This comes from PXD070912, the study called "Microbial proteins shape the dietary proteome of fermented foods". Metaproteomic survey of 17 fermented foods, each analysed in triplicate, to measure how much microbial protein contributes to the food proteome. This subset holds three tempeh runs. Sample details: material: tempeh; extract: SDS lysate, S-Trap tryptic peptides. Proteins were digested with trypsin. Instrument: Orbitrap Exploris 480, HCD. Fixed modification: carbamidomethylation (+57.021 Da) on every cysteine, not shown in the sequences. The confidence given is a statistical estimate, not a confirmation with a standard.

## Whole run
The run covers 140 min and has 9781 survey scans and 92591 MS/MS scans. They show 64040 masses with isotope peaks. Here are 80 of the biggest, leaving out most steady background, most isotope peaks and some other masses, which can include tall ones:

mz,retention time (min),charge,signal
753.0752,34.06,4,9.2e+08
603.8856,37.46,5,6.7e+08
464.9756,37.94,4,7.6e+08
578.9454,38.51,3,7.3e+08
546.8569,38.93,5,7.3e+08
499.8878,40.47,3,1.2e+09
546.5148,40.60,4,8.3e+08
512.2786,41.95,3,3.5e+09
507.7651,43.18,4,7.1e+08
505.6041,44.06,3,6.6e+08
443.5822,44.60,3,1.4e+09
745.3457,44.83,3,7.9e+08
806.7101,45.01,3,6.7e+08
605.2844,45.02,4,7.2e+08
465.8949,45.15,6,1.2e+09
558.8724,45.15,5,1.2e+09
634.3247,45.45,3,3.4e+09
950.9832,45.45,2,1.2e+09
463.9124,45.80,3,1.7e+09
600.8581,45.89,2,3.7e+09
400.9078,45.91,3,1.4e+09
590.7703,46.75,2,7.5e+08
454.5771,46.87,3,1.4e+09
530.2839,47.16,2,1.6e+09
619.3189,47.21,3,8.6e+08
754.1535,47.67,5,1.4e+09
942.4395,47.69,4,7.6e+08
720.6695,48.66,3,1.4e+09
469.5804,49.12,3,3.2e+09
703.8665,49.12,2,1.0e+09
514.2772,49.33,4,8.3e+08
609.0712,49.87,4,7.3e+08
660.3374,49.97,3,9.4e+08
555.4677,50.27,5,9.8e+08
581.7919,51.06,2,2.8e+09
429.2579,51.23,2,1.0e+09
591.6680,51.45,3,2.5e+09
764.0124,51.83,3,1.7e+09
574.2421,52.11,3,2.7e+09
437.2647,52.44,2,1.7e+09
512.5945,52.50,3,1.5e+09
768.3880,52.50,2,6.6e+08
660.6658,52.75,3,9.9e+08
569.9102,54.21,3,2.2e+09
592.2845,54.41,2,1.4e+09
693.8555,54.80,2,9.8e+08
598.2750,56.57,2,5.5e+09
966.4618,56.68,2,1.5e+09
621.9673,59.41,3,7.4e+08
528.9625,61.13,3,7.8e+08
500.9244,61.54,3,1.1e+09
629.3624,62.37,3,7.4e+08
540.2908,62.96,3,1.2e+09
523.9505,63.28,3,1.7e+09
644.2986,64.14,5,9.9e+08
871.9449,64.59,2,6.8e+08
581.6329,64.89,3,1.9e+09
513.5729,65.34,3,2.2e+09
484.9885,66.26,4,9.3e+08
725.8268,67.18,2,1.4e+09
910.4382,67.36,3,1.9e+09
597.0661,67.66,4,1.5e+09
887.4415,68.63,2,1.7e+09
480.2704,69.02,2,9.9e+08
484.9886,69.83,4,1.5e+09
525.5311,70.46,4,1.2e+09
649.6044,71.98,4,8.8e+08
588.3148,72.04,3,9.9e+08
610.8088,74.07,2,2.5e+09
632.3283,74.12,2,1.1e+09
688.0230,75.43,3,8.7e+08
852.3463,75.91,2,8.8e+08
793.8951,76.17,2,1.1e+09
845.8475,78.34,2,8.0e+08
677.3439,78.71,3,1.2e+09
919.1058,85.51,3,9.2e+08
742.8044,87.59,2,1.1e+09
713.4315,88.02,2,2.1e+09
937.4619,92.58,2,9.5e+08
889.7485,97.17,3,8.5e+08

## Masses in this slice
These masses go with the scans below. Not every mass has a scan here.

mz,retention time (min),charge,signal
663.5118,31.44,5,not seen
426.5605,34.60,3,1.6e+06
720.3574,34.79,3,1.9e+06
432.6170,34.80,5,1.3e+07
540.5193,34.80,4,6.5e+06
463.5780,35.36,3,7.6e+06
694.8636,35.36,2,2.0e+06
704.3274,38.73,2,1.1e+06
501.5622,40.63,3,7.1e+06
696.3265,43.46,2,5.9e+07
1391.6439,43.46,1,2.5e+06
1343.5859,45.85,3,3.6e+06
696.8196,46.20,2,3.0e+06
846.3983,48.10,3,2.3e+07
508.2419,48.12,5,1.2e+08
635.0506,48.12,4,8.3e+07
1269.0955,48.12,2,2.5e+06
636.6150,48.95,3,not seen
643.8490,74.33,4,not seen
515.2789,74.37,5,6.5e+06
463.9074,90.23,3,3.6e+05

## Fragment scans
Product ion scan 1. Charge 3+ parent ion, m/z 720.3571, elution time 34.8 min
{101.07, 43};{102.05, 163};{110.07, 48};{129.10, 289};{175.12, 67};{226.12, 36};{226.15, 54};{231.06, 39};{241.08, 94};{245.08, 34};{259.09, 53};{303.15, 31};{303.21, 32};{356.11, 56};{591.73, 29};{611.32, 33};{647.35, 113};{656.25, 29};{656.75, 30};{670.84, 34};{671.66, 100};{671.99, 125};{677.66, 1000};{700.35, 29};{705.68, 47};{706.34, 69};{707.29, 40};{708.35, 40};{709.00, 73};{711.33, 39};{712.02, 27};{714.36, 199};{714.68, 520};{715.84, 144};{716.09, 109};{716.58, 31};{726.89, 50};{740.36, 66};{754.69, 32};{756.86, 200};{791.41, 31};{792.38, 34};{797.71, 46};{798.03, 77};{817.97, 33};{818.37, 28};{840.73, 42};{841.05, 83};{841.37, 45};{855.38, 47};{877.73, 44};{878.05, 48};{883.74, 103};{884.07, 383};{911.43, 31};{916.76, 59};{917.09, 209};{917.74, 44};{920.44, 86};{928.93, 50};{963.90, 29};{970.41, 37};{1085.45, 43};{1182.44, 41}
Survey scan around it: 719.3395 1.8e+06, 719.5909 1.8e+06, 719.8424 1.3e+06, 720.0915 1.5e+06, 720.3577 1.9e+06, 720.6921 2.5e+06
ID: YREEELHNLRGDGTGERK
Reliability: highly likely
Also possible: n/a
Peak assignments:
y2 +RK: 303.21
y6: 647.35
y13 2+: 726.89
y14 2+ +E: 791.41
y16 2+ +EE: 920.44
b5: 707.29
b10 2+: 670.84
b12 2+ +GD: 756.86
b16 2+: 928.93
y1-H2O: 129.10
b2-NH3: 303.15
p-H2O 3+: 714.36
p-NH3 3+: 714.68
Imm-E: 102.05
Imm-H: 110.07

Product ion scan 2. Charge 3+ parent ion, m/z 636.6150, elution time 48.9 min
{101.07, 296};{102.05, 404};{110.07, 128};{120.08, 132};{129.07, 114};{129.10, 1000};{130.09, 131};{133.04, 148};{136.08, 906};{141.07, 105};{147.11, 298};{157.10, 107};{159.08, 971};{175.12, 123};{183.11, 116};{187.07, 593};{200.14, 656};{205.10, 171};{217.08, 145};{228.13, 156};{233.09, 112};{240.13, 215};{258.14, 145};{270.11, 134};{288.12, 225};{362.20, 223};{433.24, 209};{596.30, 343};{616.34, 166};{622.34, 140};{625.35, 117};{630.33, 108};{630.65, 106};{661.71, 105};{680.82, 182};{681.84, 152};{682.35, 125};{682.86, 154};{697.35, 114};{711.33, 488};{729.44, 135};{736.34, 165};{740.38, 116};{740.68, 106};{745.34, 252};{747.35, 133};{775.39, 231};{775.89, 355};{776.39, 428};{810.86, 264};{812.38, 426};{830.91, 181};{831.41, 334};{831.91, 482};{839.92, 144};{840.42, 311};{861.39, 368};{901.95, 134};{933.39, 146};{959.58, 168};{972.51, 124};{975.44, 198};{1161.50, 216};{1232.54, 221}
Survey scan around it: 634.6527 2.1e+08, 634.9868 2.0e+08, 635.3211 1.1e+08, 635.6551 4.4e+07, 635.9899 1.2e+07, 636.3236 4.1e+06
ID: DATMEKAGEYTDYASQK
Reliability: almost certain
Also possible: n/a
Peak assignments:
y1 +K: 147.11
y3 +SQ: 362.20
y4 +A: 433.24
y5 +Y: 596.30
y6 +D: 711.33
y7 +T: 812.38
y8 +Y: 975.44
y10 +GE: 1161.50
y11 +A: 1232.54
y12 2+ +K: 680.82
y13 2+ +E: 745.34
y14 2+ +M: 810.86
y15 2+ +T: 861.39
b2 +DA: 187.07
b3 +T: 288.12
b9: 933.39
y1-H2O: 129.10
y1-NH3: 130.09
y2-NH3: 258.14
y13-H2O 2+: 736.34
b3-H2O: 270.11
a2: 159.08
internal AG: 129.07
internal KA: 200.14
internal TM-CO: 205.10
internal TD: 217.08
internal TM: 233.09
Imm-Q: 101.07
Imm-E: 102.05
Imm-Y: 136.08

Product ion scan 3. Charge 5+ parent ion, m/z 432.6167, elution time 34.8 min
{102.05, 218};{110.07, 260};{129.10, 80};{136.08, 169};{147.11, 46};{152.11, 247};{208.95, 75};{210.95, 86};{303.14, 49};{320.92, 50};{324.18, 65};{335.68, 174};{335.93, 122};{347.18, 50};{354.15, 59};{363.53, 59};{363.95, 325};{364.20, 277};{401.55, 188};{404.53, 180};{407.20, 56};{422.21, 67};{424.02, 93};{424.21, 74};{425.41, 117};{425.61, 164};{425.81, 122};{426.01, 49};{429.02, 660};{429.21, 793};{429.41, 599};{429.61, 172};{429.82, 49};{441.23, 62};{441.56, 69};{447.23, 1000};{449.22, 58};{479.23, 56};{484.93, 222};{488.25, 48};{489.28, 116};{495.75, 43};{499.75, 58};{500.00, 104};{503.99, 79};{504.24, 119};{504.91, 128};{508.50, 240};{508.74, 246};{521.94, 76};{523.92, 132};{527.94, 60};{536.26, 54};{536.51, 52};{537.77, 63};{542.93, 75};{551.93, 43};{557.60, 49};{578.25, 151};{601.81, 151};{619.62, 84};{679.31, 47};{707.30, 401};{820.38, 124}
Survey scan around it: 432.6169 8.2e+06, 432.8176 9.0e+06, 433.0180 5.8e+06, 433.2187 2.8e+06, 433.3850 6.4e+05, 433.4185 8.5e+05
ID: YREEELHNLRGDGTGERK
Reliability: almost certain
Also possible: n/a
Peak assignments:
y1 +K: 147.11
y2 2+ +R: 152.11
y4 +GE: 489.28
y6 2+ +GT: 324.18
y9 2+ +RGD: 488.25
y10 3+ +L: 363.53
y11 2+ +N: 601.81
y11 3+: 401.55
y12 3+ +H: 447.23
y13 3+ +L: 484.93
y14 3+ +E: 527.94
b3 +YRE: 449.22
b4 +E: 578.25
b5 +E: 707.30
b5 2+: 354.15
b6 +L: 820.38
b12 3+: 504.91
b13 3+ +G: 523.92
b14 3+ +T: 557.60
b16 3+ +GE: 619.62
y1-H2O: 129.10
b2-NH3: 303.14
a5: 679.31
p-H2O 5+: 429.02
p-NH3 5+: 429.21
Imm-E: 102.05
Imm-H: 110.07
Imm-Y: 136.08
p-NH3 5+ 13C: 429.41
p-NH3 5+ 13C2: 429.61
p-NH3 5+ 13C3: 429.82

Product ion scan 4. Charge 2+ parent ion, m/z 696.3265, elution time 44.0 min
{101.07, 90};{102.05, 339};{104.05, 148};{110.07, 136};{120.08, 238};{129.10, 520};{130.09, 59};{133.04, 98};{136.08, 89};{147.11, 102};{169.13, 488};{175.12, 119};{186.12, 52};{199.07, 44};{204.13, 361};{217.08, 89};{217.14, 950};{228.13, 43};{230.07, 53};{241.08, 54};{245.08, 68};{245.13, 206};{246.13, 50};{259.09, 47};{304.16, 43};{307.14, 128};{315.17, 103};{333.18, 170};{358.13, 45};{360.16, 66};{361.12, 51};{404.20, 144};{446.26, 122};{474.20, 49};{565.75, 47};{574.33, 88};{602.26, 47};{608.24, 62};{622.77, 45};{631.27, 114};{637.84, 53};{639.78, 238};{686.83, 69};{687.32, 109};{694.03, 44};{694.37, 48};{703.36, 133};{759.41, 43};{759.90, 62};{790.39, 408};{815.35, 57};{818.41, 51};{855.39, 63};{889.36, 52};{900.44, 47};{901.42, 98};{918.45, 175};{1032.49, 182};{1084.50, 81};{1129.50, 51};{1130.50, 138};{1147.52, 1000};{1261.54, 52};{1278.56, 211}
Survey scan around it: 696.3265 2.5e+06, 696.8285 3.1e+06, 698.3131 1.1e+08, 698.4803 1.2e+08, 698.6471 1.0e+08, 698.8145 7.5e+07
ID: IMDNQSEQLEGK
Reliability: almost certain
Also possible: n/a
Peak assignments:
y1 +K: 147.11
y2 +G: 204.13
y3 +E: 333.18
y4 +L: 446.26
y6 +EQ: 703.36
y7 +S: 790.39
y8 +Q: 918.45
y9 +N: 1032.49
y10 +D: 1147.52
y11 +M: 1278.56
y11 2+: 639.78
b2 +IM: 245.13
b3 +D: 360.16
b4 +N: 474.20
b5 +Q: 602.26
y1-H2O: 129.10
y1-NH3: 130.09
y2-H2O: 186.12
y3-H2O: 315.17
y8-H2O: 900.44
y8-NH3: 901.42
y10-H2O: 1129.50
y10-NH3: 1130.50
y10-NH3 2+: 565.75
y11-NH3: 1261.54
y11-NH3 2+: 631.27
a2: 217.14
p-H2O 2+: 687.32
internal SE-H2O: 199.07
internal SE: 217.08
internal DN: 230.07
internal DNQ: 358.13
internal MDN: 361.12
Imm-Q: 101.07
Imm-E: 102.05
Imm-M: 104.05

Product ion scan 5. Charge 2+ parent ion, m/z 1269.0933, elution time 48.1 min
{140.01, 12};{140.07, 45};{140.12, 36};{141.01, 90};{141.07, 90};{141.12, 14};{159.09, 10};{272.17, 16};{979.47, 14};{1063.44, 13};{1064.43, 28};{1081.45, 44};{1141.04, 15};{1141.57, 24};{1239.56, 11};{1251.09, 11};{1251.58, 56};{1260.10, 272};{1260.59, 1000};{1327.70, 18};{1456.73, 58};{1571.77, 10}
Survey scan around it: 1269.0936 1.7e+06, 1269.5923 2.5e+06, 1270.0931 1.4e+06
ID: QQHGEKEEDEGEQPRPFPFPR
Reliability: highly likely
Also possible: n/a
Peak assignments:
y2 +PR: 272.17
y11: 1327.70
y12 +E: 1456.73
y13 +D: 1571.77
y16 2+ +KEE: 979.47
y19 2+ +HGE: 1141.04
b9: 1081.45
b9-H2O: 1063.44
b9-NH3: 1064.43
p-H2O 2+: 1260.10
p-NH3 2+: 1260.59

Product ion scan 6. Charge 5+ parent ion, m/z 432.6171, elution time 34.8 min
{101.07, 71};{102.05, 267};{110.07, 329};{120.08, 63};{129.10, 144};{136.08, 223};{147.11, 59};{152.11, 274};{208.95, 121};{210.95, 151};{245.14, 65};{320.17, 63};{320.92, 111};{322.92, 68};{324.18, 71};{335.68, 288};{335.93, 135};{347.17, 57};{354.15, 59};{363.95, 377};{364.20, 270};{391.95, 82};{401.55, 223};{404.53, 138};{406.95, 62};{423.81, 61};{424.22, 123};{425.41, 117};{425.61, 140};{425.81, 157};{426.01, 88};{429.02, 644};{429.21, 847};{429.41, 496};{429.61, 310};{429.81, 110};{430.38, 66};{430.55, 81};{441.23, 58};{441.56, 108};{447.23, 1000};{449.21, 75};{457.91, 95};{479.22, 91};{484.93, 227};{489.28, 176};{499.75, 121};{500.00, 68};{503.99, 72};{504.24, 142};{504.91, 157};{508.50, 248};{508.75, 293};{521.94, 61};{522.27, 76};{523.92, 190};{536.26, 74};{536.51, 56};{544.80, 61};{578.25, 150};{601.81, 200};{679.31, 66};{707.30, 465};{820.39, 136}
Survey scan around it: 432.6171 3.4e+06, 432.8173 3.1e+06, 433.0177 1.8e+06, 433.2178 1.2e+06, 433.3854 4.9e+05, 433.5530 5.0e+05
The same precursor as scan 3 and at about the same time. Recurring here: scan 3's y1, y2 2+, y4, y6 2+, y11 2+, y11 3+, y12 3+ and y13 3+.
ID: YREEELHNLRGDGTGERK
Reliability: almost certain
Also possible: n/a
Peak assignments:
y1 +K: 147.11
y2 2+ +R: 152.11
y4 +GE: 489.28
y4 2+: 245.14
y6 2+ +GT: 324.18
y10 2+: 544.80
y11 2+ +N: 601.81
y11 3+: 401.55
y12 3+ +H: 447.23
y13 3+ +L: 484.93
b2 +YR: 320.17
b3 +E: 449.21
b4 +E: 578.25
b5 +E: 707.30
b5 2+: 354.15
b6 +L: 820.39
b7 2+ +H: 479.22
b12 3+: 504.91
b13 3+ +G: 523.92
y1-H2O: 129.10
a5: 679.31
p-H2O 5+: 429.02
p-NH3 5+: 429.21
Imm-E: 102.05
Imm-H: 110.07
Imm-Y: 136.08
p-NH3 5+ 13C: 429.41
p-NH3 5+ 13C2: 429.61
p-NH3 5+ 13C3: 429.81

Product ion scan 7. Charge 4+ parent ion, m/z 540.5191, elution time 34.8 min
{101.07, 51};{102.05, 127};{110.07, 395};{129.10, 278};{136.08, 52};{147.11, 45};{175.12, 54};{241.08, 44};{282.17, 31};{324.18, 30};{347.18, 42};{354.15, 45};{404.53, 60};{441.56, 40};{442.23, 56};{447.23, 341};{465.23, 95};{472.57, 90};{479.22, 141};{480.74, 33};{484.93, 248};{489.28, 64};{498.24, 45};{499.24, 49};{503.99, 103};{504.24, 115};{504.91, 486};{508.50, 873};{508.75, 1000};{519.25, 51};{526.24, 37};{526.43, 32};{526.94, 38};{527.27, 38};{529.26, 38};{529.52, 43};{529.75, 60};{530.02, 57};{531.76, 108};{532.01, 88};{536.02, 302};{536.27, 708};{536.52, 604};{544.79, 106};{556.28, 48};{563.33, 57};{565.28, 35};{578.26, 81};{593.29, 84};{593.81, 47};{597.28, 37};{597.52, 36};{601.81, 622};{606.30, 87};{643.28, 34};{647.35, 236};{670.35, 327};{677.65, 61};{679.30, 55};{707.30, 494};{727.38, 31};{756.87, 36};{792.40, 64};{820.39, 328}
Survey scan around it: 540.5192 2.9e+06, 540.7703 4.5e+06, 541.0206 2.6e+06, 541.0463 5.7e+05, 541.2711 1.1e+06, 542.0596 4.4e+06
Same neutral mass as scan 3, at another charge and at about the same time. Shared peaks include scan 3's b6, b12 3+, y1, y4, y6 2+, y11 2+, y12 3+ and y13 3+.
ID: YREEELHNLRGDGTGERK
Reliability: highly likely
Also possible: n/a
Peak assignments:
y1 +K: 147.11
y4 +GER: 489.28
y6 +GT: 647.35
y6 2+: 324.18
y10 2+: 544.79
y11 2+ +N: 601.81
y12 2+ +H: 670.35
y12 3+: 447.23
y13 3+ +L: 484.93
b4: 578.26
b5 +E: 707.30
b5 2+: 354.15
b6 +L: 820.39
b7 2+ +H: 479.22
b12 2+: 756.87
b12 3+: 504.91
y1-H2O: 129.10
p-H2O 4+: 536.02
p-NH3 4+: 536.27
Imm-E: 102.05
Imm-H: 110.07
Imm-Y: 136.08
p-NH3 4+ 13C: 536.52

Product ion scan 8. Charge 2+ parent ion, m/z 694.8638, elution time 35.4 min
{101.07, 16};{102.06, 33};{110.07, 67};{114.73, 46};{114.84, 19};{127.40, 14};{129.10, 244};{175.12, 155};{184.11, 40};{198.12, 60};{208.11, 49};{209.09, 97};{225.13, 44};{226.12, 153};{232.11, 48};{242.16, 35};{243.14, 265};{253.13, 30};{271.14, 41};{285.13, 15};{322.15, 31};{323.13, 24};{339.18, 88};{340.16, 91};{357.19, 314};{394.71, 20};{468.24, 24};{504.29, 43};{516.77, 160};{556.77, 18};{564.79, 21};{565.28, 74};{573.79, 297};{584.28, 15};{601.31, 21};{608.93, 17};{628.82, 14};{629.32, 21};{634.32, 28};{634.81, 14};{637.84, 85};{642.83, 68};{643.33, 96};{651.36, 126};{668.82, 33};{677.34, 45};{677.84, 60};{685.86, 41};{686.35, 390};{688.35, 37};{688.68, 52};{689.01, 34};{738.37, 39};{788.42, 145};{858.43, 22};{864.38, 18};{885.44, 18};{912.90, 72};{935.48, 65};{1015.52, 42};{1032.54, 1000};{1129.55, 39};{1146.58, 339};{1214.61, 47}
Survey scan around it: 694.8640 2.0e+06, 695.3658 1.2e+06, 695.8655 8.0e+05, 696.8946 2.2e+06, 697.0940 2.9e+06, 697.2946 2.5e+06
ID: NKNPFHFNSKR
Reliability: almost certain
Also possible: n/a
Peak assignments:
y1 +R: 175.12
y4 +NSK: 504.29
y5 +F: 651.36
y6 +H: 788.42
y6 2+: 394.71
y7 +F: 935.48
y7 2+: 468.24
y8 +P: 1032.54
y8 2+: 516.77
y9 +N: 1146.58
y9 2+: 573.79
y10 2+ +K: 637.84
b2 +NK: 243.14
b3 +N: 357.19
b5 +PF: 601.31
b6 +H: 738.37
b7 +F: 885.44
b10 +NSK: 1214.61
y8-NH3: 1015.52
y9-NH3: 1129.55
y9-H2O 2+: 564.79
y9-NH3 2+: 565.28
y10-NH3 2+: 629.32
b2-H2O: 225.13
b2-NH3: 226.12
b3-H2O: 339.18
b3-NH3: 340.16
b5-NH3: 584.28
p-H2O 2+: 685.86
p-NH3 2+: 686.35
internal FH: 285.13
Imm-H: 110.07

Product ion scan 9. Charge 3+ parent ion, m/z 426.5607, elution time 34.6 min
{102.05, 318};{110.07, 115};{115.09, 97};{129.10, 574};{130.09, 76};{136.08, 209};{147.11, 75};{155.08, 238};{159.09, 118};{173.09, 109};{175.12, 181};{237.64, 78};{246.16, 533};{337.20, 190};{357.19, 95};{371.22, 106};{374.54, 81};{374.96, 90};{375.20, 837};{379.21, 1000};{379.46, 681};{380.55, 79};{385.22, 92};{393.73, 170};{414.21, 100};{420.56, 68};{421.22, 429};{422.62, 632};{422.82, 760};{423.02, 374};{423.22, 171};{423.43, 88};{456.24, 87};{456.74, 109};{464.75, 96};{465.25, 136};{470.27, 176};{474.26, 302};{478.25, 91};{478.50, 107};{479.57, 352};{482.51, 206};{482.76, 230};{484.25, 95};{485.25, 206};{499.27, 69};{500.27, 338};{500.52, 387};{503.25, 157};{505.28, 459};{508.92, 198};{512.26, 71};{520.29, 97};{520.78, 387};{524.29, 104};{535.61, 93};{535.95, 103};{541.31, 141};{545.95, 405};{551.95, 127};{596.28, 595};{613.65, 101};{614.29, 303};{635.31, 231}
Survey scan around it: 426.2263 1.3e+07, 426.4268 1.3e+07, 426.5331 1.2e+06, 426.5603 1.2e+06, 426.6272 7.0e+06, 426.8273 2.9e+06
ID: SRIYDTASHVK selected as M+1
Reliability: more likely than not
Also possible: n/a
Peak assignments:
y1 +K: 147.11
y4 +SHV: 470.27
y5 +A: 541.31
b4: 520.29
b5 +D: 635.31
y1-H2O: 129.10
y1-NH3: 130.09
b4-NH3: 503.25
p-NH3 3+: 420.56
Imm-H: 110.07
Imm-Y: 136.08

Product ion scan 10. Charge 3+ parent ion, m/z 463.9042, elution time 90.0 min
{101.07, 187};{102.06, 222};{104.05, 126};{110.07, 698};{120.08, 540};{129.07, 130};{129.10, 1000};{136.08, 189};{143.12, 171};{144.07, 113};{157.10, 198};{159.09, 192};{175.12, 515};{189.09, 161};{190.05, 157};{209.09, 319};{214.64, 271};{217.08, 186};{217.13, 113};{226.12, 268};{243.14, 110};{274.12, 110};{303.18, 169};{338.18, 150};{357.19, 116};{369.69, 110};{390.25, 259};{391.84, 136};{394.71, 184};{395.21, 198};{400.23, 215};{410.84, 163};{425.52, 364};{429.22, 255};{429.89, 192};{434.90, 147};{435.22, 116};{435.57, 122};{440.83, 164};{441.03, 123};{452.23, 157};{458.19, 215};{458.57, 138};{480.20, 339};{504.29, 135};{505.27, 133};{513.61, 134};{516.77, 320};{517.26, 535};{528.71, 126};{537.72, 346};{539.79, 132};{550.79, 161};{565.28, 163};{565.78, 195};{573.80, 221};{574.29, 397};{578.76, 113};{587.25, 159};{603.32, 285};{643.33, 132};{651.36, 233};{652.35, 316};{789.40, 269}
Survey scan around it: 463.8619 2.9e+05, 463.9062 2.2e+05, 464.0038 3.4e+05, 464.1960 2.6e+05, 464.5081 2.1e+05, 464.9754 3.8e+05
Relative to scan 8, the neutral mass is about 0.98 Da heavier. Recurring here: scan 8's b2, b3 and y1. Shifted by that mass, divided by the ion's charge: that scan's y4 to 505.27, y5 to 652.35, y6 to 789.40, y6 2+ to 395.21, y8 2+ to 517.26.
ID: NKNPFHFN(deam)SKR
Reliability: almost certain
Also possible: n/a
Peak assignments:
y1 +R: 175.12
y3 +SK: 390.25
y4 +N(deam): 505.27
y5 +F: 652.35
y6 +H: 789.40
y6 2+: 395.21
y8 2+ +PF: 517.26
y9 2+ +N: 574.29
b2 +NK: 243.14
b3 +N: 357.19
b6 2+ +PFH: 369.69
y9-H2O 2+: 565.28
y9-NH3 2+: 565.78
b2-NH3: 226.12
Imm-H: 110.07
Imm-F: 120.08

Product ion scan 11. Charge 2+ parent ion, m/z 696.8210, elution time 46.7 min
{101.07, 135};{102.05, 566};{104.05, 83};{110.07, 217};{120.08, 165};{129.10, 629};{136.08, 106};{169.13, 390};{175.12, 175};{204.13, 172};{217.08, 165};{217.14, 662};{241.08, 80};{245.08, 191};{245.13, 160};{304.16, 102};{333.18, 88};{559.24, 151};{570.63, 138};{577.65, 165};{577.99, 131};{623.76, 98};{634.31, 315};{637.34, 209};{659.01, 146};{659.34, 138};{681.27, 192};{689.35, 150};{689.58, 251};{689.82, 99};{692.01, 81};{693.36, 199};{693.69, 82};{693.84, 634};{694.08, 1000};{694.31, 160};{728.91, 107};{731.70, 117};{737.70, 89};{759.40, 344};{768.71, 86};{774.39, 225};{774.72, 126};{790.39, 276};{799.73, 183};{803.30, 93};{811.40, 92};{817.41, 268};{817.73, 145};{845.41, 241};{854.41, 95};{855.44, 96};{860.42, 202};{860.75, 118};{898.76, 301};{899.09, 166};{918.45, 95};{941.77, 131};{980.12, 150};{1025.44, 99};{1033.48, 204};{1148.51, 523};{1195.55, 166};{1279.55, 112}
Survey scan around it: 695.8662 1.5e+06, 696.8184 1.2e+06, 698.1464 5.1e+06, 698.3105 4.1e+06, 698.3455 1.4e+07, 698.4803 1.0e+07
Compared with scan 4, the neutral mass is about 0.99 Da heavier. The peaks in common include that scan's b2, y2, y3, y7 and y8. Shifted by that mass: scan 4's y9 to 1033.48, y10 to 1148.51, y11 to 1279.55.
ID: IMDN(deam)QSEQLEGK
Reliability: almost certain
Also possible: n/a
Peak assignments:
y2 +GK: 204.13
y3 +E: 333.18
y7: 790.39
y8 +Q: 918.45
y9 +N(deam): 1033.48
y10 +D: 1148.51
y11 +M: 1279.55
b2 +IM: 245.13
y1-H2O: 129.10
a2: 217.14
Imm-Q: 101.07
Imm-E: 102.05
Imm-M: 104.05

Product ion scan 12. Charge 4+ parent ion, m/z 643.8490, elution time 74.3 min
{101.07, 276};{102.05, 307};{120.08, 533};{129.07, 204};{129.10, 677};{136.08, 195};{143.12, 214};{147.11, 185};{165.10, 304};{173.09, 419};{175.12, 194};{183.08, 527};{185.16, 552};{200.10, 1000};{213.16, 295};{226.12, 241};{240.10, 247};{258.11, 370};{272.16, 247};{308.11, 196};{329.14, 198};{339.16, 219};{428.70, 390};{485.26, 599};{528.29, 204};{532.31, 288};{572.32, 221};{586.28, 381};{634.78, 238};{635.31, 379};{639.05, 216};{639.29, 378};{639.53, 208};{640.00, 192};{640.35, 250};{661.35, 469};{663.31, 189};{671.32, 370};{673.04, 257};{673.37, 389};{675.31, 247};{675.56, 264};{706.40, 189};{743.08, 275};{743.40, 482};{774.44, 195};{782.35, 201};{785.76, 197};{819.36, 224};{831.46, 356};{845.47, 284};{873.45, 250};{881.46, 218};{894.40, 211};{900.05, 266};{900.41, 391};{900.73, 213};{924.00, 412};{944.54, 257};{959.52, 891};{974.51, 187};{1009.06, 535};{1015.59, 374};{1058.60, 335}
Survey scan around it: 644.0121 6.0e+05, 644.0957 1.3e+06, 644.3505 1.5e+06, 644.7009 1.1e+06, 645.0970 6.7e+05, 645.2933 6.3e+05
ID: AQEQVVAGTLHHLTLEAIEAGEKK
Reliability: almost certain
Also possible: n/a
Peak assignments:
y1 +K: 147.11
y5: 532.31
y6 +E: 661.35
y7 +I: 774.44
y8 +A: 845.47
y9 +E: 974.51
y17 2+: 924.00
y18 2+ +A: 959.52
y19 2+ +V: 1009.06
y19 3+: 673.04
y20 2+ +V: 1058.60
b2 +AQ: 200.10
b3 +E: 329.14
b14 2+: 743.40
y1-H2O: 129.10
b2-NH3: 183.08
internal EAG-H2O: 240.10
internal EAG: 258.11
internal GTL: 272.16
Imm-Q: 101.07
Imm-E: 102.05
y19 3+ 13C: 673.37

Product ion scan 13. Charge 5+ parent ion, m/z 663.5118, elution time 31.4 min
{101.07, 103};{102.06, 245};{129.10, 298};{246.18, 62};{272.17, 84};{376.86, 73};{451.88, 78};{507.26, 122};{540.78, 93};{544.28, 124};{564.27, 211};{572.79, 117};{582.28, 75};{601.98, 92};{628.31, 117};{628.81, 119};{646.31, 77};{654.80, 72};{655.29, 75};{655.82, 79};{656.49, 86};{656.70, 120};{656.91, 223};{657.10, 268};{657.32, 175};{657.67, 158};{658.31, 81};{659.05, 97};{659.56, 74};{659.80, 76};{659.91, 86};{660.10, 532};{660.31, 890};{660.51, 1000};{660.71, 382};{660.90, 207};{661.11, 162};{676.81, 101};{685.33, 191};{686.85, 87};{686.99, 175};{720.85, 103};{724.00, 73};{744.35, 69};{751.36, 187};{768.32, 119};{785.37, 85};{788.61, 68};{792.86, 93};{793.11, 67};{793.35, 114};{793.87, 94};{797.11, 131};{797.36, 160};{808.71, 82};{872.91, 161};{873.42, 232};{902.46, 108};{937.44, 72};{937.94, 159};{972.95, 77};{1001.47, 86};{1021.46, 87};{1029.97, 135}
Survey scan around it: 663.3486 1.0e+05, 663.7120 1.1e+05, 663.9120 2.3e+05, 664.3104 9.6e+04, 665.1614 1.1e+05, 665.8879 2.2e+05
ID: KPERTEASNNQGGAENEENKEKEEASNAPR
Reliability: highly likely
Also possible: n/a
Peak assignments:
y2 +PR: 272.17
y5 +SNA: 544.28
y7 +EA: 744.35
y8 +E: 873.42
y12 2+: 686.85
y13 2+ +E: 751.36
y15 2+ +NE: 872.91
y15 3+: 582.28
y16 2+ +E: 937.44
y17 2+ +A: 972.95
y18 2+ +G: 1001.47
y19 2+ +G: 1029.97
y19 3+: 686.99
b9 2+: 507.26
b10 2+ +N: 564.27
b11 2+ +Q: 628.31
b13 2+ +GG: 685.33
b14 2+ +A: 720.85
b15 2+ +E: 785.37
y19-NH3 2+: 1021.46
b13-NH3 2+: 676.81
p-H2O 5+: 659.91
p-NH3 5+: 660.10
Imm-Q: 101.07
Imm-E: 102.06
b11 2+ 13C: 628.81
y16 2+ 13C: 937.94

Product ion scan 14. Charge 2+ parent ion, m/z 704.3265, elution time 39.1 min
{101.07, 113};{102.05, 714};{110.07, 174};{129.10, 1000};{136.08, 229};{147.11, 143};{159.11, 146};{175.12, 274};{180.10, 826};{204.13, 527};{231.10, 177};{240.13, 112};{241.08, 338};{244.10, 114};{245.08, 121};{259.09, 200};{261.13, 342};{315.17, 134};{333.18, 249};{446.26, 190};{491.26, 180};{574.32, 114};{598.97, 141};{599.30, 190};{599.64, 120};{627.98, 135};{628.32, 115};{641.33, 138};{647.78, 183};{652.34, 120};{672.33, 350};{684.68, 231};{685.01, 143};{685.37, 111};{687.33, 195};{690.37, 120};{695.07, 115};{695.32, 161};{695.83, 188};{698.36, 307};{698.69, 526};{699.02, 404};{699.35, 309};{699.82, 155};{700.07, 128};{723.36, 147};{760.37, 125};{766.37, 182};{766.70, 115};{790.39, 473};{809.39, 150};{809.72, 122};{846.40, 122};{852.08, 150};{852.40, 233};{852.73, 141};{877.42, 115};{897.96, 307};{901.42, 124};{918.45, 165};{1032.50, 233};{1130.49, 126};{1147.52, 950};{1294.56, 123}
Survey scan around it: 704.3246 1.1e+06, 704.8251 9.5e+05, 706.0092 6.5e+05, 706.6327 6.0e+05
Against scan 4, the neutral mass is about 16.00 Da heavier. Shared peaks include scan 4's y1, y2, y3, y4, y7, y8, y9 and y10. Shifted by that mass, divided by the ion's charge: scan 4's b2 to 261.13, y11 to 1294.56, y11 2+ to 647.78.
ID: IM(ox)DNQSEQLEGK
Reliability: almost certain
Also possible: n/a
Peak assignments:
y1 +K: 147.11
y2 +G: 204.13
y3 +E: 333.18
y4 +L: 446.26
y5 +Q: 574.32
y7 +SE: 790.39
y8 +Q: 918.45
y9 +N: 1032.50
y10 +D: 1147.52
y11 +M(ox): 1294.56
y11 2+: 647.78
b2 +IM(ox): 261.13
y1-H2O: 129.10
y3-H2O: 315.17
y8-NH3: 901.42
y10-NH3: 1130.49
p-CH4SO 2+: 672.33
p-H2O 2+: 695.32
Imm-Q: 101.07
Imm-E: 102.05
p-H2O 2+ 13C: 695.83

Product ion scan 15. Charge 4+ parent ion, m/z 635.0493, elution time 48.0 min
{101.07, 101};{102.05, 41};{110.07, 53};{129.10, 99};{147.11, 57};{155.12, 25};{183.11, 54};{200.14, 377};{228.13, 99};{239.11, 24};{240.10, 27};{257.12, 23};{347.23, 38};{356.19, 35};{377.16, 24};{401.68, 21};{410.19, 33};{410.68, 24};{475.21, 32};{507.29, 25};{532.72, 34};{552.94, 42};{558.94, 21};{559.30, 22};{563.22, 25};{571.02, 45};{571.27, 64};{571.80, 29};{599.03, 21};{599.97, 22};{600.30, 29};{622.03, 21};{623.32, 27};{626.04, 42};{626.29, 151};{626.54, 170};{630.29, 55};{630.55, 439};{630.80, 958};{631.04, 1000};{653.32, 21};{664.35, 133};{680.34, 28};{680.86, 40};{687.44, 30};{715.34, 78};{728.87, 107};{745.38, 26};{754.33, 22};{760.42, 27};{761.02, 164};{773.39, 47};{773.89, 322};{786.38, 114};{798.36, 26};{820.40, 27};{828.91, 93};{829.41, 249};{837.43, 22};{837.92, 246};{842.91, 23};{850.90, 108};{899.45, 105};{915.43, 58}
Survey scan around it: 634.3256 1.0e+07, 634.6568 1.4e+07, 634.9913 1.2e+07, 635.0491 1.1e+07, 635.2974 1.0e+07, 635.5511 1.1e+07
ID: QQHGEKEEDEGEQPRPFPFPR
Reliability: almost certain
Also possible: n/a
Peak assignments:
y6: 760.42
y8 2+ +PR: 507.29
y11 2+ +GEQ: 664.35
y12 2+ +E: 728.87
y13 2+ +D: 786.38
y14 2+ +E: 850.90
y15 2+ +E: 915.43
y16 3+ +K: 653.32
y18 3+ +GE: 715.34
y19 3+ +H: 761.02
y19 4+: 571.02
b2 +QQ: 257.12
b2-H2O: 239.11
b2-NH3: 240.10
b3-NH3: 377.16
b5-NH3: 563.22
b7-H2O 2+: 410.19
b7-NH3 2+: 410.68
b8-NH3 2+: 475.21
b9-NH3 2+: 532.72
a1: 101.07
p-H2O 4+: 630.55
p-NH3 4+: 630.80
Imm-E: 102.05
Imm-H: 110.07
y19 4+ 13C: 571.27
p-NH3 4+ 13C: 631.04

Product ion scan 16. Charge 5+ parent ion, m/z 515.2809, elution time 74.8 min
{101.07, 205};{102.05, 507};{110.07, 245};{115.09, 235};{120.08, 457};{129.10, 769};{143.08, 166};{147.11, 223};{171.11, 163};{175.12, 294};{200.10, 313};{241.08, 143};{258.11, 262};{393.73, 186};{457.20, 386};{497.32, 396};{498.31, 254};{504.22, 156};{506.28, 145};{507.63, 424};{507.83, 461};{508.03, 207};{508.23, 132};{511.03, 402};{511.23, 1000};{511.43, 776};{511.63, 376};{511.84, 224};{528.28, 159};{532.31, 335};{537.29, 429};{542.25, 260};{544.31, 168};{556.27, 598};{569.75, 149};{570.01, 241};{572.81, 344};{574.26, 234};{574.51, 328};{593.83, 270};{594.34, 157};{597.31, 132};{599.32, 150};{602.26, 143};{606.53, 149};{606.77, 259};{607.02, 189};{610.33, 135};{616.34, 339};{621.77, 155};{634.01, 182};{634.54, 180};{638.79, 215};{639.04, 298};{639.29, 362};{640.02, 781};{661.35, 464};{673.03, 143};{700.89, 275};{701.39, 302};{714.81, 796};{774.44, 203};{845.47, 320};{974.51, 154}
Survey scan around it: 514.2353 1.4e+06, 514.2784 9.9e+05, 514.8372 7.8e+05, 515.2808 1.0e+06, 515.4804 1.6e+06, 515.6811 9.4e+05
Same neutral mass as scan 12, at another charge and at about the same time. Recurring here: that scan's b2, y1, y5, y6, y7, y8 and y9.
ID: AQEQVVAGTLHHLTLEAIEAGEKK
Reliability: almost certain
Also possible: n/a
Peak assignments:
y1 +K: 147.11
y5: 532.31
y6 +E: 661.35
y7 +I: 774.44
y8 +A: 845.47
y9 +E: 974.51
y10 2+ +L: 544.31
y17 3+: 616.34
y18 3+ +A: 640.02
b2 +AQ: 200.10
b4 +EQ: 457.20
b5 +V: 556.27
y1-H2O: 129.10
a5: 528.28
internal EAG: 258.11
Imm-Q: 101.07
Imm-E: 102.05
Imm-H: 110.07

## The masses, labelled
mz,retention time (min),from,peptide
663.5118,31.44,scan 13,KPERTEASNNQGGAENEENKEKEEASNAPR
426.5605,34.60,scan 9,SRIYDTASHVK selected as M+1 (uncertain)
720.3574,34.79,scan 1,YREEELHNLRGDGTGERK
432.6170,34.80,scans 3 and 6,YREEELHNLRGDGTGERK
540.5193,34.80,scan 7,YREEELHNLRGDGTGERK
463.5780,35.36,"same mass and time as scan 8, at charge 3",NKNPFHFNSKR
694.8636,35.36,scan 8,NKNPFHFNSKR
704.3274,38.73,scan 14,IM(ox)DNQSEQLEGK
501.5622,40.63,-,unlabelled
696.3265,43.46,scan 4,IMDNQSEQLEGK
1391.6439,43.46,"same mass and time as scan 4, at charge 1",IMDNQSEQLEGK
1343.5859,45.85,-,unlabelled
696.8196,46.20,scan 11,IMDN(deam)QSEQLEGK
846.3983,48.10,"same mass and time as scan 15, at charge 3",QQHGEKEEDEGEQPRPFPFPR
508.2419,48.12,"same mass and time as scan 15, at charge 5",QQHGEKEEDEGEQPRPFPFPR
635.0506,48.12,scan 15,QQHGEKEEDEGEQPRPFPFPR
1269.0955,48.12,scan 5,QQHGEKEEDEGEQPRPFPFPR
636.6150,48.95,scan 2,DATMEKAGEYTDYASQK
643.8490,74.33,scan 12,AQEQVVAGTLHHLTLEAIEAGEKK
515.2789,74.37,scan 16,AQEQVVAGTLHHLTLEAIEAGEKK
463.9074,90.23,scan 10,NKNPFHFN(deam)SKR